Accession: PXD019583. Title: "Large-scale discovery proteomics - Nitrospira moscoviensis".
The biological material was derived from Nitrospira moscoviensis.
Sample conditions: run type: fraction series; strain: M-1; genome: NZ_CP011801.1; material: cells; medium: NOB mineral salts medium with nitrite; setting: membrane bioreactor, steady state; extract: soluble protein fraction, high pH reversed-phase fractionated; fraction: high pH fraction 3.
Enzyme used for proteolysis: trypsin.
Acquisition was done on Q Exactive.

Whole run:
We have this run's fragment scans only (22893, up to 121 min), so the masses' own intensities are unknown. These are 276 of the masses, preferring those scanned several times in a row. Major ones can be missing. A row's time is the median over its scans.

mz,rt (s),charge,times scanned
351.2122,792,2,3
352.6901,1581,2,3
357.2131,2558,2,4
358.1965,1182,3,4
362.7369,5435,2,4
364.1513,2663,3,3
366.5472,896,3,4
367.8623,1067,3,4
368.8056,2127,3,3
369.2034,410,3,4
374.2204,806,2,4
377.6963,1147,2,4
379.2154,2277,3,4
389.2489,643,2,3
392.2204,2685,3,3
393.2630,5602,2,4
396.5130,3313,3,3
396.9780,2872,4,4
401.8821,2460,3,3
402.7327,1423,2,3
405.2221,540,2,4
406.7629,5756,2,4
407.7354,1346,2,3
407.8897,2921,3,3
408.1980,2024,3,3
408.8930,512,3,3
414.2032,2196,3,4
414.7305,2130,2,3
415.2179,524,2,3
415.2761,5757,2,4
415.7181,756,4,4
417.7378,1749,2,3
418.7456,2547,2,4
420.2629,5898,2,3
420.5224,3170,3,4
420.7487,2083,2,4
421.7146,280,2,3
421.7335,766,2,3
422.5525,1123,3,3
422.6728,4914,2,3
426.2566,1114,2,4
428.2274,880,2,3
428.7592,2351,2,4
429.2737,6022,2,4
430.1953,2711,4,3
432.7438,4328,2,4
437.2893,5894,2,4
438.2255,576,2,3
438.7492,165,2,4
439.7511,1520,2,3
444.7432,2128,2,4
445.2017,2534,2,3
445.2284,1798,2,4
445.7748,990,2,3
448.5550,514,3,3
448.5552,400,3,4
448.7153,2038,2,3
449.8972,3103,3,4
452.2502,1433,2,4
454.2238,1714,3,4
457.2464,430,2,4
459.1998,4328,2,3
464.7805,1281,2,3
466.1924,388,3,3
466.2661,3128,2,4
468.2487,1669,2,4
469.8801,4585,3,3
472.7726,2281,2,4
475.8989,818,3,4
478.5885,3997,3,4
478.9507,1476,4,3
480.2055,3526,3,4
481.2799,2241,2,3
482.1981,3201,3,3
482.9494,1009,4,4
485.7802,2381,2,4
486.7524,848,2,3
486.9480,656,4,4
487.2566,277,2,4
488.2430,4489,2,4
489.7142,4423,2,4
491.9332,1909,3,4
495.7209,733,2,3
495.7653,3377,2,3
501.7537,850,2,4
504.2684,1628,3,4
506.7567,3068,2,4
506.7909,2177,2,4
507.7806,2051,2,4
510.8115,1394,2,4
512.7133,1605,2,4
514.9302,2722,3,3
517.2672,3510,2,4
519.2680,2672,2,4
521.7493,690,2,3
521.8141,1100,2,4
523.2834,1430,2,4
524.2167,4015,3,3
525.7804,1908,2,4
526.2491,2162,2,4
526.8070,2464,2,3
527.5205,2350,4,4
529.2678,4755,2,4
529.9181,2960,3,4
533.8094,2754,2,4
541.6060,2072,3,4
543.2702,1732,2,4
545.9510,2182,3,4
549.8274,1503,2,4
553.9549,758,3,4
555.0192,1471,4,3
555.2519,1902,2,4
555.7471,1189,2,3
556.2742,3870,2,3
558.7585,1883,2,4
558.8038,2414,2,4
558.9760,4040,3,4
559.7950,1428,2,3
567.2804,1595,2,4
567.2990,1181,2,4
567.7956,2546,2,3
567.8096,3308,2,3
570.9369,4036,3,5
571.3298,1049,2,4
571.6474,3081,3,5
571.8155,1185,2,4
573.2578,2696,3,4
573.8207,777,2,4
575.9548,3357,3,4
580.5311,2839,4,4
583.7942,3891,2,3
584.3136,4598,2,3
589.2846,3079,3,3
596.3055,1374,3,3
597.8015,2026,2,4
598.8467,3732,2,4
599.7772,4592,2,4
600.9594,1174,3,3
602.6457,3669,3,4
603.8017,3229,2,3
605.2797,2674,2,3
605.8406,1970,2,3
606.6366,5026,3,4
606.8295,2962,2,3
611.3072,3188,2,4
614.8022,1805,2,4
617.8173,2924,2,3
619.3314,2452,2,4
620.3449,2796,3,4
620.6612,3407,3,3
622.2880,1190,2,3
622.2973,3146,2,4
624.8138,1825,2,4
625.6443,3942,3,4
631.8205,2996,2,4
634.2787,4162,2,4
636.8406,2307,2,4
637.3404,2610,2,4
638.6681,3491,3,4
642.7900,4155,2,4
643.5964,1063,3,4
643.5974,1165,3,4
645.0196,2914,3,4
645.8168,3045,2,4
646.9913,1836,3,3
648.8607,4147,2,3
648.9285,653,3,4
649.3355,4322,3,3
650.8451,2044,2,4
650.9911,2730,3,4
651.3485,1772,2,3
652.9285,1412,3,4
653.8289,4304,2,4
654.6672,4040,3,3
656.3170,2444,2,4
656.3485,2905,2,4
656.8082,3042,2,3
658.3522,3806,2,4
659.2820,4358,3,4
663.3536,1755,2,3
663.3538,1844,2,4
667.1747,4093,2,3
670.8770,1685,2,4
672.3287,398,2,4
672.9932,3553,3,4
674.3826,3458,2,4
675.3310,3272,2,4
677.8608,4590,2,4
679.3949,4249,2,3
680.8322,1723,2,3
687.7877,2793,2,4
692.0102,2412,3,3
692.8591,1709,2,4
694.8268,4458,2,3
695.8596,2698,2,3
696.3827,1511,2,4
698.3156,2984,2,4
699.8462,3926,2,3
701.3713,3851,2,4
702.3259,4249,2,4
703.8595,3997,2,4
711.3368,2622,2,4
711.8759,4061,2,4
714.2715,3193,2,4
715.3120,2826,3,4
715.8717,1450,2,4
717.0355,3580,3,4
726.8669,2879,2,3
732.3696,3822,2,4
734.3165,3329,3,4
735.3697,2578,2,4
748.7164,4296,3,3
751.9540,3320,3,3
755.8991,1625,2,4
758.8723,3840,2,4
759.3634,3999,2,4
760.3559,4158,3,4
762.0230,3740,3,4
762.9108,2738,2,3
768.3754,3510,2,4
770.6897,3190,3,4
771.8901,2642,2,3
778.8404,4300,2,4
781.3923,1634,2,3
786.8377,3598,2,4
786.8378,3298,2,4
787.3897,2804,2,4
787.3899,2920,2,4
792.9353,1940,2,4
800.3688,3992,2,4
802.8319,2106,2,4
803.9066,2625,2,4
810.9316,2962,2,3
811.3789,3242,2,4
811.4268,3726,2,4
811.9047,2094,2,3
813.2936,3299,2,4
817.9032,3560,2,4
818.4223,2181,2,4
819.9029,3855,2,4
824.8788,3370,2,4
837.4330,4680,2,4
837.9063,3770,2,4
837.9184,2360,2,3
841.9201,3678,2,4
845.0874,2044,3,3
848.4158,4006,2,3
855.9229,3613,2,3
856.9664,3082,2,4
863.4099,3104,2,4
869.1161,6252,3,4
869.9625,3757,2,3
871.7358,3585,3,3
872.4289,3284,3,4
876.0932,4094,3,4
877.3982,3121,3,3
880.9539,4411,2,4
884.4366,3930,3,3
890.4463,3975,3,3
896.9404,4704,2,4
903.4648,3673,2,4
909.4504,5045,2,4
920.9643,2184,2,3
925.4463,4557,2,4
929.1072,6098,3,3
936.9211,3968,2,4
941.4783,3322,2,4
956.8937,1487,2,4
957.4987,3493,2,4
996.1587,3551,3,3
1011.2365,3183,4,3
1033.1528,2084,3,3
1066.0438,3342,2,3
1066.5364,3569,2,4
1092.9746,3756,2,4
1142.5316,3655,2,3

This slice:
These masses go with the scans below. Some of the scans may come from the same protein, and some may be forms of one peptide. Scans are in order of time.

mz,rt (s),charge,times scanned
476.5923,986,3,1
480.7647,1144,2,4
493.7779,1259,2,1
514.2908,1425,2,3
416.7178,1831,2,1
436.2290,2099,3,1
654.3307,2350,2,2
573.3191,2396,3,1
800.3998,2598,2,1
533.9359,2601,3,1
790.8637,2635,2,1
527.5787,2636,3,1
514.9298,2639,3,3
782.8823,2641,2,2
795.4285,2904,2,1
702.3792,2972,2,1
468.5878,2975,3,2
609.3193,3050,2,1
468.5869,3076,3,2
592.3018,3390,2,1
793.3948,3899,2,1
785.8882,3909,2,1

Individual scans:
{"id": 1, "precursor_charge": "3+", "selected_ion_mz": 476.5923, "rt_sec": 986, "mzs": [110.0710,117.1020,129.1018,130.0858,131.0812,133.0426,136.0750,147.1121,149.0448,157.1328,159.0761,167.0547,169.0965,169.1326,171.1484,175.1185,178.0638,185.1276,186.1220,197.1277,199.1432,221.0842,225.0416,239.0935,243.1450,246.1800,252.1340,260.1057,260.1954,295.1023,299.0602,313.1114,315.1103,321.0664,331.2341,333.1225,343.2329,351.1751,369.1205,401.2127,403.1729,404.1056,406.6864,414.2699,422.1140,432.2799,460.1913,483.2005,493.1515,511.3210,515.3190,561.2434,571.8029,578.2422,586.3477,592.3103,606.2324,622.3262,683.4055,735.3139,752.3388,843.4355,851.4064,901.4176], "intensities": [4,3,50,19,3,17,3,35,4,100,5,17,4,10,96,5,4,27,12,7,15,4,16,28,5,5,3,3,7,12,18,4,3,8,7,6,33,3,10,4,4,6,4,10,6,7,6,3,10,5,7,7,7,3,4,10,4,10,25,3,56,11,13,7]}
Proposed sequence: AITGGGKC(+57.02)PATAPVK (0.99)
Protein: Plastocyanin-like domain-containing protein (NITMOv2_3660, A0A0K2GHG0)
Assignments: 147.1121 = y1, 246.1800 = y2, 343.2329 = y3, 414.2699 = y4, 515.3190 = y5, 586.3477 = y6, 683.4055 = y7, 843.4355 = y8, 571.8029 = y12 2+, 622.3262 = y13 2+, 185.1276 = b2, 129.1018 = y1-H2O, 130.0858 = y1-NH3, 157.1328 = a2, 243.1450 = int. GGK, 403.1729 = int. GGKC(+57.02), 133.0426 = immonium C(cam)

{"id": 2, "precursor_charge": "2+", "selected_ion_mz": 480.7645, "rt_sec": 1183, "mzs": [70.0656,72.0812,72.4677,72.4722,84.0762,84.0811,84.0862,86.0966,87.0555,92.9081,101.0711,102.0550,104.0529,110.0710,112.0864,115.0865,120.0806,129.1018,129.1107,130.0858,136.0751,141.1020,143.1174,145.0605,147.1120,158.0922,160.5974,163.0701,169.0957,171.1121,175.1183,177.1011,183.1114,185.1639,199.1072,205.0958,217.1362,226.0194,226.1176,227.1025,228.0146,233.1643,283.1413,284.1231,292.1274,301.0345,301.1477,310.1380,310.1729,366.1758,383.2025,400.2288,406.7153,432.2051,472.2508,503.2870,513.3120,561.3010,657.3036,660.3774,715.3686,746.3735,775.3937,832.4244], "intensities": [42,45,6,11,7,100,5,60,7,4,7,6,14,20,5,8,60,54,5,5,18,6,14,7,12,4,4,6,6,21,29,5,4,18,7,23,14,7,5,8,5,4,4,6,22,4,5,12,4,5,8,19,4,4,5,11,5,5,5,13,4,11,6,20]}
Proposed sequence: KGDFLPQR (0.99)
Protein: Plastocyanin-like domain-containing protein (NITMOv2_3660, A0A0K2GHG0)
Assignments: 175.1183 = y1, 400.2288 = y3, 513.3120 = y4, 660.3774 = y5, 832.4244 = y7, 301.1477 = b3, 561.3010 = b5, 158.0922 = y1-NH3, 383.2025 = y3-NH3, 169.0957 = b2-NH3, 283.1413 = b3-H2O, 284.1231 = b3-NH3, 472.2508 = precursor-NH3 2+, 70.0656 = immonium P, 84.0811 = immonium K-NH3, 86.0966 = immonium L/I, 101.0711 = immonium Q, 112.0864 = immonium R-NH3, 120.0806 = immonium F

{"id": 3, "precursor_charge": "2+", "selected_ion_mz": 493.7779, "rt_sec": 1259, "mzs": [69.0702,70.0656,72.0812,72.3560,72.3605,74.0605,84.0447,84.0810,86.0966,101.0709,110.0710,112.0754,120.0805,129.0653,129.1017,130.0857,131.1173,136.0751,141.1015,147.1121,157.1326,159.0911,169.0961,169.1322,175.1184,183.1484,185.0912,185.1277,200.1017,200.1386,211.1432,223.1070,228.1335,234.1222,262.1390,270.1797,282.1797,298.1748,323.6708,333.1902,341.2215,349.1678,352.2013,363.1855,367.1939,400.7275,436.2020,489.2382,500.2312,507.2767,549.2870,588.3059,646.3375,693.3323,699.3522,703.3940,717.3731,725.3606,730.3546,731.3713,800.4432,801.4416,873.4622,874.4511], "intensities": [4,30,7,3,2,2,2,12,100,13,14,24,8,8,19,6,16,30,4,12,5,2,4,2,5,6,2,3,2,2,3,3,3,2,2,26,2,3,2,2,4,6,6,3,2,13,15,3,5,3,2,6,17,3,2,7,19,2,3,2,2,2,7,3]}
Proposed sequence: IK(+27.99)APISSDK (0.90)
Protein: Plastocyanin-like domain-containing protein (NITMOv2_3660, A0A0K2GHG0)
Assignments: 147.1121 = y1, 262.1390 = y2, 349.1678 = y3, 436.2020 = y4, 549.2870 = y5, 646.3375 = y6, 323.6708 = y6 2+, 717.3731 = y7, 873.4622 = y8, 270.1797 = b2, 129.1017 = y1-H2O, 130.0857 = y1-NH3, 141.1015 = int. AP-CO, 169.0961 = int. AP, 183.1484 = int. PI-CO, 200.1386 = int. K(+27.99)A-CO, 211.1432 = int. PI, 228.1335 = int. K(+27.99)A, 282.1797 = int. API, 298.1748 = int. PIS, 500.2312 = int. PISSD, 70.0656 = immonium P, 84.0810 = immonium K-NH3, 86.0966 = immonium L/I

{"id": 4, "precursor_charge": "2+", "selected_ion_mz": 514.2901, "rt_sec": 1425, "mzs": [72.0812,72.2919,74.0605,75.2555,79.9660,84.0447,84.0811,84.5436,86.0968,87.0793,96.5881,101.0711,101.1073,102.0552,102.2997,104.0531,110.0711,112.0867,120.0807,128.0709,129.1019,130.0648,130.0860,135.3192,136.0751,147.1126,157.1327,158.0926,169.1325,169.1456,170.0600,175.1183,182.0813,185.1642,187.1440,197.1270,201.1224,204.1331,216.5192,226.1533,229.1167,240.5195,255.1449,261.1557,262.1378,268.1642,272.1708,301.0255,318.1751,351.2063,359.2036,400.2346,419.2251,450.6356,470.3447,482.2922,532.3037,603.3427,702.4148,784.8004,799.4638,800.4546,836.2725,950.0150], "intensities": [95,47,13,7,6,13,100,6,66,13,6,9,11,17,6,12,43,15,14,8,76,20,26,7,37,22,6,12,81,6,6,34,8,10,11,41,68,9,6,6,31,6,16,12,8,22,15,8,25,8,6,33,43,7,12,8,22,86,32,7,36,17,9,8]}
Proposed sequence: VEPVAITGGGK (0.99)
Protein: Plastocyanin-like domain-containing protein (NITMOv2_3660, A0A0K2GHG0)
Assignments: 147.1126 = y1, 204.1331 = y2, 261.1557 = y3, 318.1751 = y4, 419.2251 = y5, 532.3037 = y6, 603.3427 = y7, 702.4148 = y8, 799.4638 = y9, 400.2346 = y9 2+, 229.1167 = b2, 129.1019 = y1-H2O, 130.0860 = y1-NH3, 201.1224 = a2, 169.1325 = int. PV-CO, 197.1270 = int. PV, 268.1642 = int. PVA, 482.2922 = int. PVAIT, 72.0812 = immonium V, 74.0605 = immonium T, 84.0447 = immonium E-H2O, 84.0811 = immonium K-NH3, 86.0968 = immonium L/I, 101.1073 = immonium K, 102.0552 = immonium E

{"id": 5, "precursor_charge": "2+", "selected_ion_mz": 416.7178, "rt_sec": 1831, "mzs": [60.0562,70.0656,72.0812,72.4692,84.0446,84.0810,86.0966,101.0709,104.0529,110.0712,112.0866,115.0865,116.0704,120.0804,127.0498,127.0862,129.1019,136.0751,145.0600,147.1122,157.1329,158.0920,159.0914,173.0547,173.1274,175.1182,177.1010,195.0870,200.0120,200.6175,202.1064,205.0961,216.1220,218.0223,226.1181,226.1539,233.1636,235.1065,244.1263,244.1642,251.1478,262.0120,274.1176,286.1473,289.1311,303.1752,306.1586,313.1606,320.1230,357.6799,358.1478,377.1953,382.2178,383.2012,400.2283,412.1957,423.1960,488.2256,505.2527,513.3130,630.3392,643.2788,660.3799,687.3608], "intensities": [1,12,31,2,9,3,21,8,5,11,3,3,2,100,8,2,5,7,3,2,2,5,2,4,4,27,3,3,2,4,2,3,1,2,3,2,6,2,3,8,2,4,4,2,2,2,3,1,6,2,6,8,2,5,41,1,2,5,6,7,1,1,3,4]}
Relative to scan 2, this peptide measures about 128.09 Da lighter. Recurring here: that scan's y1, y3, y4 and y5. Moved by the same mass: scan 2's b3 to 173.0547 (b2 here).
Proposed sequence: GDFLPQR (0.99)
Protein: Plastocyanin-like domain-containing protein (NITMOv2_3660, A0A0K2GHG0)
Assignments: 175.1182 = y1, 303.1752 = y2, 400.2283 = y3, 513.3130 = y4, 660.3799 = y5, 173.0547 = b2, 320.1230 = b3, 158.0920 = y1-NH3, 286.1473 = y2-NH3, 382.2178 = y3-H2O, 383.2012 = y3-NH3, 145.0600 = a2, 226.1181 = int. PQ, 70.0656 = immonium P, 84.0446 = immonium Q-NH3, 86.0966 = immonium L/I, 101.0709 = immonium Q, 112.0866 = immonium R-NH3, 120.0804 = immonium F

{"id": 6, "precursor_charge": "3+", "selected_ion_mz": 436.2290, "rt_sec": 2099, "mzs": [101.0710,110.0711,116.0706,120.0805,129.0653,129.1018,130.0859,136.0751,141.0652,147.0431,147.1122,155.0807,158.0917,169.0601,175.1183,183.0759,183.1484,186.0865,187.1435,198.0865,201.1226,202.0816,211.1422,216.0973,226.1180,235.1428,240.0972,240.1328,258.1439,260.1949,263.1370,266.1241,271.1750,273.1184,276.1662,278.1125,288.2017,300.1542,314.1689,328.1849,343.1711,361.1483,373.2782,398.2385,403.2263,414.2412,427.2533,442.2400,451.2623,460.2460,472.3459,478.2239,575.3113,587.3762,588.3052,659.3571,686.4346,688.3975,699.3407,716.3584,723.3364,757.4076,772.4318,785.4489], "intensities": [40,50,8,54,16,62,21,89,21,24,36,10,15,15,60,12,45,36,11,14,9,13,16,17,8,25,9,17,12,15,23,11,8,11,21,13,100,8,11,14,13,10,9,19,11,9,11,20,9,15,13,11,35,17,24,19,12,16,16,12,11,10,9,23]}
Proposed sequence: VYNTIQQGDLR (0.99)
Protein: Plastocyanin-like domain-containing protein (NITMOv2_3660, A0A0K2GHG0)
Assignments: 175.1183 = y1, 288.2017 = y2, 403.2263 = y3, 460.2460 = y4, 588.3052 = y5, 716.3584 = y6, 263.1370 = b2, 478.2239 = b4, 158.0917 = y1-NH3, 271.1750 = y2-NH3, 442.2400 = y4-H2O, 699.3407 = y6-NH3, 235.1428 = a2, 101.0710 = immonium Q, 136.0751 = immonium Y

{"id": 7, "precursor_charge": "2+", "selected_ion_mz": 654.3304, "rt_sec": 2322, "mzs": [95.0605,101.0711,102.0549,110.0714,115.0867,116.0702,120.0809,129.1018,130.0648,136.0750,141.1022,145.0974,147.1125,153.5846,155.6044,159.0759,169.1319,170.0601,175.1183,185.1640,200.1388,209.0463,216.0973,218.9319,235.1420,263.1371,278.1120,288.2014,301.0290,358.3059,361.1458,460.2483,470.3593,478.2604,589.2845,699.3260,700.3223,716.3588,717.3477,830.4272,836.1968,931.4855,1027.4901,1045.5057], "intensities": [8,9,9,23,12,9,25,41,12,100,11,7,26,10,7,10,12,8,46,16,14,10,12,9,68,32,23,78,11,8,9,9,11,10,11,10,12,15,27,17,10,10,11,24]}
Relative to scan 6, this peptide measures about 0.98 Da heavier. The peaks in common include that scan's b2, y1, y2 and y4. Moved by the same mass: that scan's y5 to 589.2845, y6 to 717.3477.
Proposed sequence: VYNTIQQ(+0.98)GDLR (0.95)
Protein: Plastocyanin-like domain-containing protein (NITMOv2_3660, A0A0K2GHG0)
Assignments: 175.1183 = y1, 288.2014 = y2, 460.2483 = y4, 589.2845 = y5, 717.3477 = y6, 830.4272 = y7, 931.4855 = y8, 263.1371 = b2, 700.3223 = y6-NH3, 235.1420 = a2, 216.0973 = int. NT, 278.1120 = int. YN, 101.0711 = immonium Q, 136.0750 = immonium Y

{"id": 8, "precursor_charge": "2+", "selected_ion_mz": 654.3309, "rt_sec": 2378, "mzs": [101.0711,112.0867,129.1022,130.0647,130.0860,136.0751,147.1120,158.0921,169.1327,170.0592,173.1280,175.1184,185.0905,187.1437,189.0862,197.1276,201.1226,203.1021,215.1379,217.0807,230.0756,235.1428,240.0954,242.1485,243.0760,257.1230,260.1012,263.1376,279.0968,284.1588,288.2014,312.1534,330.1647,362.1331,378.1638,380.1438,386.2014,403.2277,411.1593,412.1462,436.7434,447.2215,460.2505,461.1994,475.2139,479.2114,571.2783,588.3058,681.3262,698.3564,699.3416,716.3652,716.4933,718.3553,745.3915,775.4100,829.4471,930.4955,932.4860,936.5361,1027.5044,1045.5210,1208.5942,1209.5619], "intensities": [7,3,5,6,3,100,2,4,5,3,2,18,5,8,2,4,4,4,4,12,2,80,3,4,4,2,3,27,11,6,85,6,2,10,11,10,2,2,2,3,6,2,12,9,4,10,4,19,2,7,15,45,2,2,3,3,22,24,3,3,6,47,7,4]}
Same precursor as scan 7. A modification may sit on another residue here, which would move the fragments between the two sites. Shared peaks include scan 7's b2, y1, y2 and y4.
Proposed sequence: VYN(+0.98)TIQQGDLR (0.99)
Protein: Plastocyanin-like domain-containing protein (NITMOv2_3660, A0A0K2GHG0)
Assignments: 175.1184 = y1, 288.2014 = y2, 403.2277 = y3, 460.2505 = y4, 588.3058 = y5, 716.3652 = y6, 829.4471 = y7, 930.4955 = y8, 1045.5210 = y9, 1208.5942 = y10, 263.1376 = b2, 378.1638 = b3, 479.2114 = b4, 158.0921 = y1-NH3, 386.2014 = y3-NH3, 571.2783 = y5-NH3, 698.3564 = y6-H2O, 699.3416 = y6-NH3, 1027.5044 = y9-H2O, 461.1994 = b4-H2O, 235.1428 = a2, 187.1437 = int. TI-CO, 189.0862 = int. N(+0.98)T-CO, 197.1276 = int. TI-H2O, 215.1379 = int. TI, 217.0807 = int. N(+0.98)T, 242.1485 = int. IQ, 257.1230 = int. QQ, 279.0968 = int. YN(+0.98), 312.1534 = int. N(+0.98)TI-H2O, 330.1647 = int. N(+0.98)TI, 362.1331 = int. YN(+0.98)T-H2O, 380.1438 = int. YN(+0.98)T, 101.0711 = immonium Q, 112.0867 = immonium R-NH3, 136.0751 = immonium Y

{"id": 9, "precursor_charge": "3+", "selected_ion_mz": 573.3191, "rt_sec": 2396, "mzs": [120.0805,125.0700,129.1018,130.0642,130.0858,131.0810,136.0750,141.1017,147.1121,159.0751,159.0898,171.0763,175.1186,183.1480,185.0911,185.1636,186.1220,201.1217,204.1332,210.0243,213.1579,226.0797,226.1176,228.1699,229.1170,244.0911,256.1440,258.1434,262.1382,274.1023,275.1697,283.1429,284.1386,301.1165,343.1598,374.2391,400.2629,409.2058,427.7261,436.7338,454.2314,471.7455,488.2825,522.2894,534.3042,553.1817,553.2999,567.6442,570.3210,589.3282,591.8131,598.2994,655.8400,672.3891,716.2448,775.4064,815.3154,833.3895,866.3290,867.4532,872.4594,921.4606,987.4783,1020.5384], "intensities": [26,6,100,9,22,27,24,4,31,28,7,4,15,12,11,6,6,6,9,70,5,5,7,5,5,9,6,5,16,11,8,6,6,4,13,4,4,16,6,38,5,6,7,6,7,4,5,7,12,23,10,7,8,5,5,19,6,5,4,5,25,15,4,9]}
Proposed sequence: KVENVKVGDQVLFDK (0.99)
Protein: Co-chaperonin GroES (groS, A0A0K2GAU8)
Assignments: 147.1121 = y1, 262.1382 = y2, 409.2058 = y3, 522.2894 = y4, 921.4606 = y8, 1020.5384 = y9, 228.1699 = b2, 570.3210 = b5, 129.1018 = y1-H2O, 130.0858 = y1-NH3, 454.2314 = b4-NH3, 553.2999 = b5-NH3, 567.6442 = precursor-NH3 3+, 343.1598 = int. VEN, 120.0805 = immonium F
Probably mixed in: SADPWTNVAGK, charge 2, m/z 573.28; its peaks: 159.0751 = b2, 204.1332 = y2, 274.1023 = b3, 275.1697 = y3, 374.2391 = y4, 488.2825 = y5, 589.3282 = y6, 775.4064 = y7, 872.4594 = y8, 987.4783 = y9

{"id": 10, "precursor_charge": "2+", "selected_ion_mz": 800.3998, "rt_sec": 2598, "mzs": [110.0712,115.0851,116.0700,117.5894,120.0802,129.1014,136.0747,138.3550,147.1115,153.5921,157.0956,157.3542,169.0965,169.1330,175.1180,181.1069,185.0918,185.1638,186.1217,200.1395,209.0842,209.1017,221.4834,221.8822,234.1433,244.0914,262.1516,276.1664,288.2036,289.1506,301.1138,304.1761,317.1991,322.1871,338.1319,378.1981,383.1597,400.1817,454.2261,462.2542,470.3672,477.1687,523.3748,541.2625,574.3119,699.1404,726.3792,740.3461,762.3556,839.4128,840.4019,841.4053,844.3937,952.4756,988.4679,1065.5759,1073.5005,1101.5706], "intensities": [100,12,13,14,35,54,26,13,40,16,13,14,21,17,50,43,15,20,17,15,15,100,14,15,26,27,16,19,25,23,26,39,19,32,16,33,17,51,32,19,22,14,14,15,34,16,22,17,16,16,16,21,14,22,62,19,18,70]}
Proposed sequence: VGDQVLFDK(+57.02)YSGSK (0.75)
Protein: Co-chaperonin GroES (groS, A0A0K2GAU8), if the peptide is right
Assignments: 147.1115 = y1, 234.1433 = y2, 378.1981 = y4, 541.2625 = y5, 726.3792 = y6, 841.4053 = y7, 988.4679 = y8, 1101.5706 = y9, 157.0956 = b2, 400.1817 = b4, 383.1597 = b4-NH3, 129.1014 = a2, 301.1138 = int. GDQ, 120.0802 = immonium F, 136.0747 = immonium Y

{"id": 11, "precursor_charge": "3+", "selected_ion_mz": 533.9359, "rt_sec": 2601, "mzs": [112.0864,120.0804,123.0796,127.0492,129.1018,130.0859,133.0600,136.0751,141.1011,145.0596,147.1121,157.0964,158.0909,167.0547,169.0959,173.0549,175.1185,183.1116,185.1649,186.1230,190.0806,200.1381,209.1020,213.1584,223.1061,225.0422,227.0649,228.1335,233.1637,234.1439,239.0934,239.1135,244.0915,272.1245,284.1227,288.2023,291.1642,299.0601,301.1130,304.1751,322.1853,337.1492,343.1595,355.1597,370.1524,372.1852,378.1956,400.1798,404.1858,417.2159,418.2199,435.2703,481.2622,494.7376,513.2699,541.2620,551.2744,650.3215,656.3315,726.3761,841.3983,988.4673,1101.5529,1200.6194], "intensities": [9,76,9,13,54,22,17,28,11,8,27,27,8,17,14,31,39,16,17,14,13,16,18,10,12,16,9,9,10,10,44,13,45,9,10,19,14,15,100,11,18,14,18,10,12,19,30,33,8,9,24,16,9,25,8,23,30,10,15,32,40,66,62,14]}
Proposed sequence: VGDQVLFDK(+57.02)YSGSK (0.90)
Protein: Co-chaperonin GroES (groS, A0A0K2GAU8)
Assignments: 147.1121 = y1, 234.1439 = y2, 291.1642 = y3, 378.1956 = y4, 541.2620 = y5, 726.3761 = y6, 841.3983 = y7, 988.4673 = y8, 494.7376 = y8 2+, 1101.5529 = y9, 551.2744 = y9 2+, 1200.6194 = y10, 157.0964 = b2, 272.1245 = b3, 400.1798 = b4, 130.0859 = y1-NH3, 656.3315 = y11-NH3 2+, 129.1018 = a2, 372.1852 = a4, 127.0492 = int. SG-H2O, 145.0596 = int. SG, 173.0549 = int. GD, 185.1649 = int. VL-CO, 200.1381 = int. QV-CO, 213.1584 = int. VL, 228.1335 = int. QV, 244.0915 = int. DQ, 301.1130 = int. GDQ, 343.1595 = int. DQV, 120.0804 = immonium F, 136.0751 = immonium Y

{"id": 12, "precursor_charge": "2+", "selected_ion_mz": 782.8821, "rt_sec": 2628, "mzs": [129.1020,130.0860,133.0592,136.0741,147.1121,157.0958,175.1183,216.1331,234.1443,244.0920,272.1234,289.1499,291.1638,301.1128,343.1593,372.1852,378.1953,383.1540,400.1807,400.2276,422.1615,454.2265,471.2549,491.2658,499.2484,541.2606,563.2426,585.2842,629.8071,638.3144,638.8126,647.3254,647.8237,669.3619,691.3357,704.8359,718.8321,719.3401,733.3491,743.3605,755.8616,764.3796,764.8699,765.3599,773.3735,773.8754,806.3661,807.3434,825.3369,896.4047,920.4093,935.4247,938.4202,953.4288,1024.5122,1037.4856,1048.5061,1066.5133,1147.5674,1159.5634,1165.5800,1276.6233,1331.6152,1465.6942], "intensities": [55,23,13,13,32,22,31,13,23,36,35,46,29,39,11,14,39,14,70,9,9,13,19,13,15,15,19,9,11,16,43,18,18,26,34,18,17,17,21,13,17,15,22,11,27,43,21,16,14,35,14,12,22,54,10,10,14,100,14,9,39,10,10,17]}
Relative to scan 11, the neutral mass is about 35.04 Da lighter. Shared peaks include scan 11's b2, b3, b4, y1, y2, y3, y4 and y5. Moved by the same mass: scan 11's y7 to 806.3661, y8 to 953.4288, y9 to 1066.5133, y10 to 1165.5800.
Proposed sequence: VGDQVLFDKYSGSK plus a sodium ion in place of a proton (+21.982 Da), site not determined (0.90)
Protein: Co-chaperonin GroES (groS, A0A0K2GAU8)
Assignments: 147.1121 = y1, 234.1443 = y2, 291.1638 = y3, 378.1953 = y4, 541.2606 = y5, 669.3619 = y6, 806.3661 = y7, 953.4288 = y8, 1066.5133 = y9, 1165.5800 = y10, 647.3254 = y11 2+, 704.8359 = y12 2+, 1465.6942 = y13, 733.3491 = y13 2+, 157.0958 = b2, 272.1234 = b3, 400.1807 = b4, 499.2484 = b5, 896.4047 = b8, 1024.5122 = b9, 1331.6152 = b12, 130.0860 = y1-NH3, 216.1331 = y2-H2O, 935.4247 = y8-H2O, 1048.5061 = y9-H2O, 1147.5674 = y10-H2O, 1276.6233 = y11-NH3, 638.3144 = y11-H2O 2+, 638.8126 = y11-NH3 2+, 383.1540 = b4-NH3, 585.2842 = b10-H2O 2+, 129.1020 = a2, 372.1852 = a4, 471.2549 = a5, 773.8754 = precursor-H2O 2+, 244.0920 = int. DQ, 301.1128 = int. GDQ, 343.1593 = int. DQV, 136.0741 = immonium Y, 647.8237 = y11 2+ M+1

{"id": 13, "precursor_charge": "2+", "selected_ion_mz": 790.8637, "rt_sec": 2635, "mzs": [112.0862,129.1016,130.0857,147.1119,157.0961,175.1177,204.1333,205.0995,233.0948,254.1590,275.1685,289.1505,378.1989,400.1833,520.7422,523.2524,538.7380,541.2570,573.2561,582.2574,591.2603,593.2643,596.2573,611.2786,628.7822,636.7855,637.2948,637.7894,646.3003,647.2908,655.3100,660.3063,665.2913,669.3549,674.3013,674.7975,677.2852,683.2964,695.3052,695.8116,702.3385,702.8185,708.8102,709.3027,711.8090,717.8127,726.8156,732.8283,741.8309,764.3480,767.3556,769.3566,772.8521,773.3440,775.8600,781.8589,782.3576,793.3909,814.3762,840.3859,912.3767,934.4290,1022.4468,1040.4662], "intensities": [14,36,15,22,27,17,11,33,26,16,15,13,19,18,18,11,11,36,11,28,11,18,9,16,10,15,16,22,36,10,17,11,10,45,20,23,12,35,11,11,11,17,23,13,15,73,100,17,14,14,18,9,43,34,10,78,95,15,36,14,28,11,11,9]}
Against scan 11, the neutral mass is about 19.07 Da lighter. Shared peaks include scan 11's b2, b4, y1, y4 and y5.
Proposed sequence: VGDQVLFDKYSGSK with a calcium ion in place of two protons (+37.947 Da) (unlocalised) (0.90)
Protein: Co-chaperonin GroES (groS, A0A0K2GAU8)
Assignments: 147.1119 = y1, 378.1989 = y4, 541.2570 = y5, 669.3549 = y6, 655.3100 = y11 2+, 157.0961 = b2, 400.1833 = b4, 912.3767 = b8, 1040.4662 = b9, 520.7422 = b9 2+, 674.3013 = b12 2+, 717.8127 = b13 2+, 130.0857 = y1-NH3, 523.2524 = y5-H2O, 646.3003 = y11-H2O 2+, 732.8283 = y13-NH3 2+, 1022.4468 = b9-H2O, 593.2643 = b10-H2O 2+, 636.7855 = b11-H2O 2+, 665.2913 = b12-H2O 2+, 708.8102 = b13-H2O 2+, 709.3027 = b13-NH3 2+, 129.1016 = a2, 781.8589 = precursor-H2O 2+, 782.3576 = precursor-NH3 2+, 674.7975 = b12 2+ M+1

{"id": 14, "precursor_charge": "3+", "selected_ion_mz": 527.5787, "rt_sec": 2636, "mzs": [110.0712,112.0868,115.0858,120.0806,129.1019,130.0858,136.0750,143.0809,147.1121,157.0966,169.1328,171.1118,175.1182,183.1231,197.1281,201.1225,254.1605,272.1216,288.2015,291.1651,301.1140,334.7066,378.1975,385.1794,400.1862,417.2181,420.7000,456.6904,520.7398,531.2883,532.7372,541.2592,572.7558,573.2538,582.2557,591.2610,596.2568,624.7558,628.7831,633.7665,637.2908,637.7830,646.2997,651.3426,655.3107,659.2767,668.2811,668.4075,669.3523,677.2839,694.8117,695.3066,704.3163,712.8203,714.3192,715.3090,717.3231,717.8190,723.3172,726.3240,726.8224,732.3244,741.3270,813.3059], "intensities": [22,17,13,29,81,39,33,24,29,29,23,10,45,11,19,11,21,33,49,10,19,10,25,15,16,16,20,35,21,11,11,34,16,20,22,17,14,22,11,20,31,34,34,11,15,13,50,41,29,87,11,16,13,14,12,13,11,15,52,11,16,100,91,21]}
The same neutral mass as scan 13, in a different charge state and at about the same time. The peaks in common include that scan's b4, b9 2+, b13 2+, y1, y4, y5, y6 and y11 2+.
Proposed sequence: VGDQVLFDKYSGSK + a calcium ion in place of two protons (+37.947 Da) (site open) (0.90)
Protein: Co-chaperonin GroES (groS, A0A0K2GAU8)
Assignments: 147.1121 = y1, 291.1651 = y3, 378.1975 = y4, 541.2592 = y5, 669.3523 = y6, 655.3107 = y11 2+, 712.8203 = y12 2+, 741.3270 = y13 2+, 157.0966 = b2, 272.1216 = b3, 400.1862 = b4, 520.7398 = b9 2+, 717.8190 = b13 2+, 130.0858 = y1-NH3, 651.3426 = y6-H2O, 532.7372 = y9-H2O 2+, 646.2997 = y11-H2O 2+, 704.3163 = y12-NH3 2+, 732.3244 = y13-H2O 2+, 129.1019 = a2, 301.1140 = int. GDQ, 120.0806 = immonium F, 136.0750 = immonium Y

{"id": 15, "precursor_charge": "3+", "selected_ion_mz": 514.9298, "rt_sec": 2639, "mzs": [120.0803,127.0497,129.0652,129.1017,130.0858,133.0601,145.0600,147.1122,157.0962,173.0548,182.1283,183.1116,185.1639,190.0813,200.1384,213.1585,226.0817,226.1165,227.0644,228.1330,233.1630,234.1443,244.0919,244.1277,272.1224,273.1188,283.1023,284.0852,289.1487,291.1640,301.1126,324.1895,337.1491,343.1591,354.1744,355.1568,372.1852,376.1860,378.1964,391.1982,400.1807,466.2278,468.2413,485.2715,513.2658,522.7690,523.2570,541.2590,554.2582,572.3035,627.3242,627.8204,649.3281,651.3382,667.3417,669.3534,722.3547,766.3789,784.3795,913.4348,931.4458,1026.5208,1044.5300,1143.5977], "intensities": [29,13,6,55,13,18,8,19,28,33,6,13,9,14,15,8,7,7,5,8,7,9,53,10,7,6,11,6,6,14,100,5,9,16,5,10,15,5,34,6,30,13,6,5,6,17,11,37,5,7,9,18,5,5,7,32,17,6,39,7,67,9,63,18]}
Against scan 11, this peptide measures about 57.02 Da lighter. The peaks in common include that scan's b2, b3, b4, y1, y2, y3, y4 and y5. Shifted by that mass, divided by the ion's charge: scan 11's y6 to 669.3534, y7 to 784.3795, y8 to 931.4458, y8 2+ to 466.2278, y9 to 1044.5300.
Proposed sequence: VGDQVLFDKYSGSK (0.99)
Protein: Co-chaperonin GroES (groS, A0A0K2GAU8)
Assignments: 147.1122 = y1, 234.1443 = y2, 291.1640 = y3, 378.1964 = y4, 541.2590 = y5, 669.3534 = y6, 784.3795 = y7, 931.4458 = y8, 466.2278 = y8 2+, 1044.5300 = y9, 522.7690 = y9 2+, 1143.5977 = y10, 572.3035 = y10 2+, 722.3547 = y13 2+, 157.0962 = b2, 272.1224 = b3, 400.1807 = b4, 130.0858 = y1-NH3, 651.3382 = y6-H2O, 913.4348 = y8-H2O, 1026.5208 = y9-H2O, 627.3242 = y11-H2O 2+, 627.8204 = y11-NH3 2+, 129.1017 = a2, 244.1277 = a3, 372.1852 = a4, 127.0497 = int. SG-H2O, 145.0600 = int. SG, 173.0548 = int. GD, 185.1639 = int. VL-CO, 200.1384 = int. QV-CO, 213.1585 = int. VL, 228.1330 = int. QV, 244.0919 = int. DQ, 301.1126 = int. GDQ, 343.1591 = int. DQV, 376.1860 = int. LFD, 391.1982 = int. FDK, 554.2582 = int. FDKY, 120.0803 = immonium F

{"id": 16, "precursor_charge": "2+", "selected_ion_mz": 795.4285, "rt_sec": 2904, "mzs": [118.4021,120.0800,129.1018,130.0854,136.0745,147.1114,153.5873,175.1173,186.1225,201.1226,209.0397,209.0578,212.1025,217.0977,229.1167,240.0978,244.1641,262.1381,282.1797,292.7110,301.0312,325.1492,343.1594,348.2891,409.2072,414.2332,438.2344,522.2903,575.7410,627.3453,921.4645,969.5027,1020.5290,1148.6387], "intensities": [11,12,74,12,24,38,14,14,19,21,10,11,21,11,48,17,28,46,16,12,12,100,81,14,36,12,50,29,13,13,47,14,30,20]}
Relative to scan 9, this peptide measures about 128.09 Da lighter. Recurring here: scan 9's y1, y2, y3, y4, y8 and y9.
Proposed sequence: VENVKVGDQVLFDK (0.99)
Protein: Co-chaperonin GroES (groS, A0A0K2GAU8)
Assignments: 147.1114 = y1, 262.1381 = y2, 409.2072 = y3, 522.2903 = y4, 921.4645 = y8, 1020.5290 = y9, 1148.6387 = y10, 229.1167 = b2, 343.1594 = b3, 969.5027 = b9, 129.1018 = y1-H2O, 130.0854 = y1-NH3, 325.1492 = b3-H2O, 201.1226 = a2, 120.0800 = immonium F

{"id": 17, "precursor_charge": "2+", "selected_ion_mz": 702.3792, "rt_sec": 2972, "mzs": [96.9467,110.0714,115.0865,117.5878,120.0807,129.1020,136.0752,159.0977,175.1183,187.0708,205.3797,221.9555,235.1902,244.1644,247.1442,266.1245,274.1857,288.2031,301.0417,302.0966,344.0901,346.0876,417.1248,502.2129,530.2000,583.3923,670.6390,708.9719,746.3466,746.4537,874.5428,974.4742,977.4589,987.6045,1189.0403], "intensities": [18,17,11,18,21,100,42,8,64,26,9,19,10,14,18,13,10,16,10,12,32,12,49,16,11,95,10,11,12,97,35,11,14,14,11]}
Proposed sequence: AN(+0.98)DDLKYPLVVR (0.98)
Protein: Plastocyanin-like domain-containing protein (NITMOv2_3660, A0A0K2GHG0)
Assignments: 175.1183 = y1, 274.1857 = y2, 583.3923 = y5, 746.4537 = y6, 874.5428 = y7, 187.0708 = b2, 302.0966 = b3, 417.1248 = b4, 530.2000 = b5, 502.2129 = a5, 346.0876 = int. N(+0.98)DD, 136.0752 = immonium Y

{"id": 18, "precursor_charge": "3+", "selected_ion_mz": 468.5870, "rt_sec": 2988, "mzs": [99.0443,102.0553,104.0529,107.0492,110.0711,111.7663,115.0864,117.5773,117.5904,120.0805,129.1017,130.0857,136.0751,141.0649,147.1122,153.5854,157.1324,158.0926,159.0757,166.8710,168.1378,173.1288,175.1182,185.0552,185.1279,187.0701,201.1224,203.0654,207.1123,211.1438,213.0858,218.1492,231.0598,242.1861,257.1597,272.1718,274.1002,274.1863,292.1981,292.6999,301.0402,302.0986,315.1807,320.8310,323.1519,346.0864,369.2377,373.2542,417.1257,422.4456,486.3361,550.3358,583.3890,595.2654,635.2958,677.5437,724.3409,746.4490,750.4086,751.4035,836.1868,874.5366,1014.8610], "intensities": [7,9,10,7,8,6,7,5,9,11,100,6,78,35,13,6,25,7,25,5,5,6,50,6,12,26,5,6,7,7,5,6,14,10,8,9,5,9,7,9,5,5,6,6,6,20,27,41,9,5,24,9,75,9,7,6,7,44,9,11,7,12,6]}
Same neutral mass as scan 17, in a different charge state and at about the same time. The peaks in common include scan 17's b2, b3, b4, y1, y2, y5, y6 and y7.
Proposed sequence: AN(+0.98)DDLKYPLVVR (0.98)
Protein: Plastocyanin-like domain-containing protein (NITMOv2_3660, A0A0K2GHG0)
Assignments: 175.1182 = y1, 274.1863 = y2, 373.2542 = y3, 486.3361 = y4, 583.3890 = y5, 292.1981 = y5 2+, 746.4490 = y6, 874.5366 = y7, 187.0701 = b2, 302.0986 = b3, 417.1257 = b4, 158.0926 = y1-NH3, 257.1597 = y2-NH3, 159.0757 = a2, 274.1002 = a3, 203.0654 = int. N(+0.98)D-CO, 211.1438 = int. PL, 231.0598 = int. N(+0.98)D, 242.1861 = int. LK, 346.0864 = int. N(+0.98)DD, 136.0751 = immonium Y

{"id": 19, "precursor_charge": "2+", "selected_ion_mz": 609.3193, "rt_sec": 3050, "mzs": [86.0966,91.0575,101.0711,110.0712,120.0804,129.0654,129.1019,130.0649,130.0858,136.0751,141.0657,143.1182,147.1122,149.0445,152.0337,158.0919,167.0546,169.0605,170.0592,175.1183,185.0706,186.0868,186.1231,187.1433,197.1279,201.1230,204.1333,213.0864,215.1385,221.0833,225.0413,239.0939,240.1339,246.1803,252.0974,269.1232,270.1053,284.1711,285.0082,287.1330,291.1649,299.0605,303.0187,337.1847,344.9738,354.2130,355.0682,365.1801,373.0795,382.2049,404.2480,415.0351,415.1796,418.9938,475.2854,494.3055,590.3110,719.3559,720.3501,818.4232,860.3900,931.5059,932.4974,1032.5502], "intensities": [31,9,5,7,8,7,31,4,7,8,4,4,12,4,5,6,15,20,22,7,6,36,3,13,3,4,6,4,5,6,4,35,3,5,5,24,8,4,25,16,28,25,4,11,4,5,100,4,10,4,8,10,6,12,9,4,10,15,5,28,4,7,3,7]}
Proposed sequence: GQTIVEDALSGK (0.99)
Protein: Plastocyanin-like domain-containing protein (NITMOv2_3660, A0A0K2GHG0)
Assignments: 147.1122 = y1, 204.1333 = y2, 291.1649 = y3, 404.2480 = y4, 475.2854 = y5, 590.3110 = y6, 719.3559 = y7, 818.4232 = y8, 931.5059 = y9, 1032.5502 = y10, 186.0868 = b2, 287.1330 = b3, 129.1019 = y1-H2O, 130.0858 = y1-NH3, 186.1231 = y2-H2O, 169.0605 = b2-NH3, 269.1232 = b3-H2O, 270.1053 = b3-NH3, 382.2049 = b4-H2O, 158.0919 = a2, 415.1796 = int. VEDA, 86.0966 = immonium L/I, 101.0711 = immonium Q

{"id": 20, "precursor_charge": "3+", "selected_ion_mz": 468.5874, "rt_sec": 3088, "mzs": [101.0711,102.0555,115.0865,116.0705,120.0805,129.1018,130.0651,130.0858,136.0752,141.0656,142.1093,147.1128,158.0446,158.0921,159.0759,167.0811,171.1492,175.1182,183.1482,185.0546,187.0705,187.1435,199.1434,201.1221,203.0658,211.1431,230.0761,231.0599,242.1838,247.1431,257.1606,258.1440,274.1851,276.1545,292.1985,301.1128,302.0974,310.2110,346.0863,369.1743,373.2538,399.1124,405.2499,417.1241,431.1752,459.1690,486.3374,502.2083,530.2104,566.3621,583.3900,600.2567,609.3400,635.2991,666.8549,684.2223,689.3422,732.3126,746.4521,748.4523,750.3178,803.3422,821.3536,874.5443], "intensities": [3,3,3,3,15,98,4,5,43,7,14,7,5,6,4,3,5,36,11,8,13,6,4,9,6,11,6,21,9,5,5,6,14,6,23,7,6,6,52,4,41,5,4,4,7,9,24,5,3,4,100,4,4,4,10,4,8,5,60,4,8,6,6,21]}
Same precursor as scan 18, but 2 min later. Shared peaks include scan 18's y1, y2, y3, y4, y5, y5 2+, y6 and y7.
Proposed sequence: AN(+0.98)DDLKYPLVVR (0.99)
Protein: Plastocyanin-like domain-containing protein (NITMOv2_3660, A0A0K2GHG0)
Assignments: 175.1182 = y1, 274.1851 = y2, 373.2538 = y3, 486.3374 = y4, 583.3900 = y5, 292.1985 = y5 2+, 746.4521 = y6, 874.5443 = y7, 609.3400 = y10 2+, 666.8549 = y11 2+, 187.0705 = b2, 302.0974 = b3, 417.1241 = b4, 530.2104 = b5, 821.3536 = b7, 158.0921 = y1-NH3, 257.1606 = y2-NH3, 566.3621 = y5-NH3, 399.1124 = b4-H2O, 803.3422 = b7-H2O, 159.0759 = a2, 502.2083 = a5, 171.1492 = int. VV-CO, 183.1482 = int. PL-CO, 199.1434 = int. VV, 203.0658 = int. N(+0.98)D-CO, 211.1431 = int. PL, 231.0599 = int. N(+0.98)D, 242.1838 = int. LK, 310.2110 = int. PLV, 346.0863 = int. N(+0.98)DD, 405.2499 = int. LKY, 459.1690 = int. N(+0.98)DDL, 136.0752 = immonium Y

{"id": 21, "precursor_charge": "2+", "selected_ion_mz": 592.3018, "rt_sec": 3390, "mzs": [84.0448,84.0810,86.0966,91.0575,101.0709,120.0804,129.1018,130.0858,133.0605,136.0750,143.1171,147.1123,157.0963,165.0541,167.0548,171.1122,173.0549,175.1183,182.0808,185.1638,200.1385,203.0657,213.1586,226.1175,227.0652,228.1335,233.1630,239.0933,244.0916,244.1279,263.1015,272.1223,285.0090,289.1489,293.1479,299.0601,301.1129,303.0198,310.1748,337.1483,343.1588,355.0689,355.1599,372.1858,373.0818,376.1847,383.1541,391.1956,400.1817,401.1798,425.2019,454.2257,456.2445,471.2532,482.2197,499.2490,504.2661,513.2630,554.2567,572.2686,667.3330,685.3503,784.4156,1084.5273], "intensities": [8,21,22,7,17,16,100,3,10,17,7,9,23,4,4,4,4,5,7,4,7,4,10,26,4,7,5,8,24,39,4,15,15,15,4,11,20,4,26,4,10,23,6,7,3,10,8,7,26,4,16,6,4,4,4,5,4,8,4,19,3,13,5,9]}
Compared with scan 15, this peptide measures about 359.18 Da lighter. Recurring here: scan 15's b2, b3 and b4. Moved by the same mass: scan 15's y5 to 182.0808 (y1 here), y6 to 310.1748 (y2 here), y7 to 425.2019 (y3 here), y8 to 572.2686 (y4 here), y9 to 685.3503 (y5 here).
Proposed sequence: VGDQVLFDKY (0.99)
Protein: Co-chaperonin GroES (groS, A0A0K2GAU8)
Assignments: 182.0808 = y1, 310.1748 = y2, 425.2019 = y3, 572.2686 = y4, 685.3503 = y5, 784.4156 = y6, 1084.5273 = y9, 157.0963 = b2, 272.1223 = b3, 400.1817 = b4, 499.2490 = b5, 293.1479 = y2-NH3, 554.2567 = y4-H2O, 383.1541 = b4-NH3, 482.2197 = b5-NH3, 129.1018 = a2, 244.1279 = a3, 372.1858 = a4, 471.2532 = a5, 173.0549 = int. GD, 185.1638 = int. VL-CO, 200.1385 = int. QV-CO, 213.1586 = int. VL, 228.1335 = int. QV, 244.0916 = int. DQ, 263.1015 = int. FD, 301.1129 = int. GDQ, 343.1588 = int. DQV, 376.1847 = int. LFD, 391.1956 = int. FDK, 456.2445 = int. DQVL, 84.0448 = immonium Q-NH3, 84.0810 = immonium K-NH3, 86.0966 = immonium L/I, 101.0709 = immonium Q, 120.0804 = immonium F, 136.0750 = immonium Y

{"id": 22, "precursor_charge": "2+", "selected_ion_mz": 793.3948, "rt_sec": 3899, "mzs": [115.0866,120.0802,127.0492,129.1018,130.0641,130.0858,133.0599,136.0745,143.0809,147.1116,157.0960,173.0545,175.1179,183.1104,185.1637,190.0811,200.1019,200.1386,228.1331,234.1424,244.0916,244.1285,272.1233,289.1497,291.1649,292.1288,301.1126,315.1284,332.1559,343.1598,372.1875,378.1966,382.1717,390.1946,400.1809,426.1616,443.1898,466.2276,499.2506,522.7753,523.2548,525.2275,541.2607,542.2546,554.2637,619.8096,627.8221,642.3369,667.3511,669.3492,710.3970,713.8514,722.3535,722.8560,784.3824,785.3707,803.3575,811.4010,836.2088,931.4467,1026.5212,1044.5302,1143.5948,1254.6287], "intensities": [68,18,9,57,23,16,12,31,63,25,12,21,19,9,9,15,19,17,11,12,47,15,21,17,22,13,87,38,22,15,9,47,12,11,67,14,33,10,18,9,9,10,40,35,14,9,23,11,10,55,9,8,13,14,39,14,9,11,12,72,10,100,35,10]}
Compared with scan 11, the neutral mass is about 14.01 Da lighter. Shared peaks include that scan's y1, y2, y3, y4 and y5. Shifted by that mass: that scan's b2 to 143.0809 (b1 here).
Proposed sequence: (+43.01)-VGDQVLFDKYSGSK (0.85)
Protein: Co-chaperonin GroES (groS, A0A0K2GAU8)
Assignments: 147.1116 = y1, 234.1424 = y2, 291.1649 = y3, 378.1966 = y4, 541.2607 = y5, 669.3492 = y6, 784.3824 = y7, 931.4467 = y8, 466.2276 = y8 2+, 1044.5302 = y9, 522.7753 = y9 2+, 1143.5948 = y10, 722.3535 = y13 2+, 143.0809 = b1, 200.1019 = b2, 315.1284 = b3, 443.1898 = b4, 542.2546 = b5, 129.1018 = y1-H2O, 130.0858 = y1-NH3, 523.2548 = y5-H2O, 1026.5212 = y9-H2O, 1254.6287 = y11-NH3, 627.8221 = y11-NH3 2+, 713.8514 = y13-NH3 2+, 426.1616 = b4-NH3, 525.2275 = b5-NH3, 785.3707 = b7-NH3, 115.0866 = a1, 173.0545 = int. GD, 200.1386 = int. QV-CO, 228.1331 = int. QV, 244.0916 = int. DQ, 244.1285 = int. DK, 301.1126 = int. GDQ, 343.1598 = int. DQV, 400.1809 = int. GDQV, 120.0802 = immonium F, 136.0745 = immonium Y, 722.8560 = y13 2+ M+1

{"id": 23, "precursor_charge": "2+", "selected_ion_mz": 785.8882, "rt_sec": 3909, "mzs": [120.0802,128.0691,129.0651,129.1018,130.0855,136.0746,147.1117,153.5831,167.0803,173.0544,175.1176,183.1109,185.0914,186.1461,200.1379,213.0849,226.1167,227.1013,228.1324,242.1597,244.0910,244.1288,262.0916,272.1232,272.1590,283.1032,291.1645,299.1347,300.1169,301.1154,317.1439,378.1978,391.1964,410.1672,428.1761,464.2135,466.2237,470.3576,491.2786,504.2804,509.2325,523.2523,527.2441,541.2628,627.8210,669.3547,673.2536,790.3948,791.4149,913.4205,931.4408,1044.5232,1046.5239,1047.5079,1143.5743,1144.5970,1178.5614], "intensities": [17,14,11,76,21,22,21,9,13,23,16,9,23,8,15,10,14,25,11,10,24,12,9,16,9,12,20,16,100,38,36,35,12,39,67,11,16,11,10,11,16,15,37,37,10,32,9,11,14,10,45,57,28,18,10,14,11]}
Against scan 15, this peptide measures about 27.99 Da heavier. The peaks in common include scan 15's y1, y3, y4, y5, y6, y8, y8 2+ and y9. Moved by the same mass: scan 15's b2 to 185.0914, b3 to 300.1169, b4 to 428.1761.
Proposed sequence: (+27.99)-VGDQVLFDKYSGSK (0.85)
Protein: Co-chaperonin GroES (groS, A0A0K2GAU8)
Assignments: 147.1117 = y1, 291.1645 = y3, 378.1978 = y4, 541.2628 = y5, 669.3547 = y6, 931.4408 = y8, 466.2237 = y8 2+, 1044.5232 = y9, 128.0691 = b1, 185.0914 = b2, 300.1169 = b3, 428.1761 = b4, 527.2441 = b5, 129.1018 = y1-H2O, 130.0855 = y1-NH3, 523.2523 = y5-H2O, 913.4205 = y8-H2O, 627.8210 = y11-NH3 2+, 167.0803 = b2-H2O, 410.1672 = b4-H2O, 509.2325 = b5-H2O, 272.1232 = a3, 173.0544 = int. GD, 200.1379 = int. QV-CO, 228.1324 = int. QV, 244.0910 = int. DQ, 244.1288 = int. DK, 391.1964 = int. FDK, 504.2804 = int. LFDK, 120.0802 = immonium F, 136.0746 = immonium Y

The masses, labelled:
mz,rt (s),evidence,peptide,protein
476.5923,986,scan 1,AITGGGKC(+57.02)PATAPVK,Plastocyanin-like domain-containing protein (A0A0K2GHG0)
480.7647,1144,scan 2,KGDFLPQR,Plastocyanin-like domain-containing protein (A0A0K2GHG0)
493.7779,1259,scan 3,IK(+27.99)APISSDK,Plastocyanin-like domain-containing protein (A0A0K2GHG0)
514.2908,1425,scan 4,VEPVAITGGGK,Plastocyanin-like domain-containing protein (A0A0K2GHG0)
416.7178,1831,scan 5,GDFLPQR,Plastocyanin-like domain-containing protein (A0A0K2GHG0)
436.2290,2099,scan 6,VYNTIQQGDLR,Plastocyanin-like domain-containing protein (A0A0K2GHG0)
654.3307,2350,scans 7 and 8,VYN(+0.98)TIQQGDLR,Plastocyanin-like domain-containing protein (A0A0K2GHG0)
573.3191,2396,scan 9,KVENVKVGDQVLFDK,groS
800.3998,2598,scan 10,VGDQVLFDK(+57.02)YSGSK (uncertain),"groS, if the peptide is right"
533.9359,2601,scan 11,VGDQVLFDK(+57.02)YSGSK,groS
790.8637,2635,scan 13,VGDQVLFDKYSGSK with a calcium ion in place of two protons (+37.947 Da); the site is not settled,groS
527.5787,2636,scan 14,VGDQVLFDKYSGSK with a calcium ion in place of two protons (+37.947 Da); the site is not settled,groS
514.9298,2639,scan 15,VGDQVLFDKYSGSK,groS
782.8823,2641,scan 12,"VGDQVLFDKYSGSK and a sodium ion in place of a proton (+21.982 Da), position not fixed by the fragments",groS
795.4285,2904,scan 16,VENVKVGDQVLFDK,groS
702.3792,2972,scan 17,AN(+0.98)DDLKYPLVVR,Plastocyanin-like domain-containing protein (A0A0K2GHG0)
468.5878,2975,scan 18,AN(+0.98)DDLKYPLVVR,Plastocyanin-like domain-containing protein (A0A0K2GHG0)
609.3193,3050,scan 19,GQTIVEDALSGK,Plastocyanin-like domain-containing protein (A0A0K2GHG0)
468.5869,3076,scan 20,AN(+0.98)DDLKYPLVVR,Plastocyanin-like domain-containing protein (A0A0K2GHG0)
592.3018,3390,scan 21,VGDQVLFDKY,groS
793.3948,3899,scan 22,(+43.01)-VGDQVLFDKYSGSK,groS
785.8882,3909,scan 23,(+27.99)-VGDQVLFDKYSGSK,groS

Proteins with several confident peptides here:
- Scans 1, 2, 3, 4, 5, 6, 7, 8, 17, 18, 19 and 20: 8 peptides of Plastocyanin-like domain-containing protein (NITMOv2_3660, A0A0K2GHG0). These scans cover residues 54-65, 121-139, 356-363, 532-542, 559-567 and 774-785 of its 1614 residues.
- Scans 9, 11, 12, 13, 14, 15, 16, 21, 22 and 23: 4 peptides of Co-chaperonin GroES (groS, A0A0K2GAU8). These scans cover residues 58-77 of its 99 residues. Scan 10 may belong here too.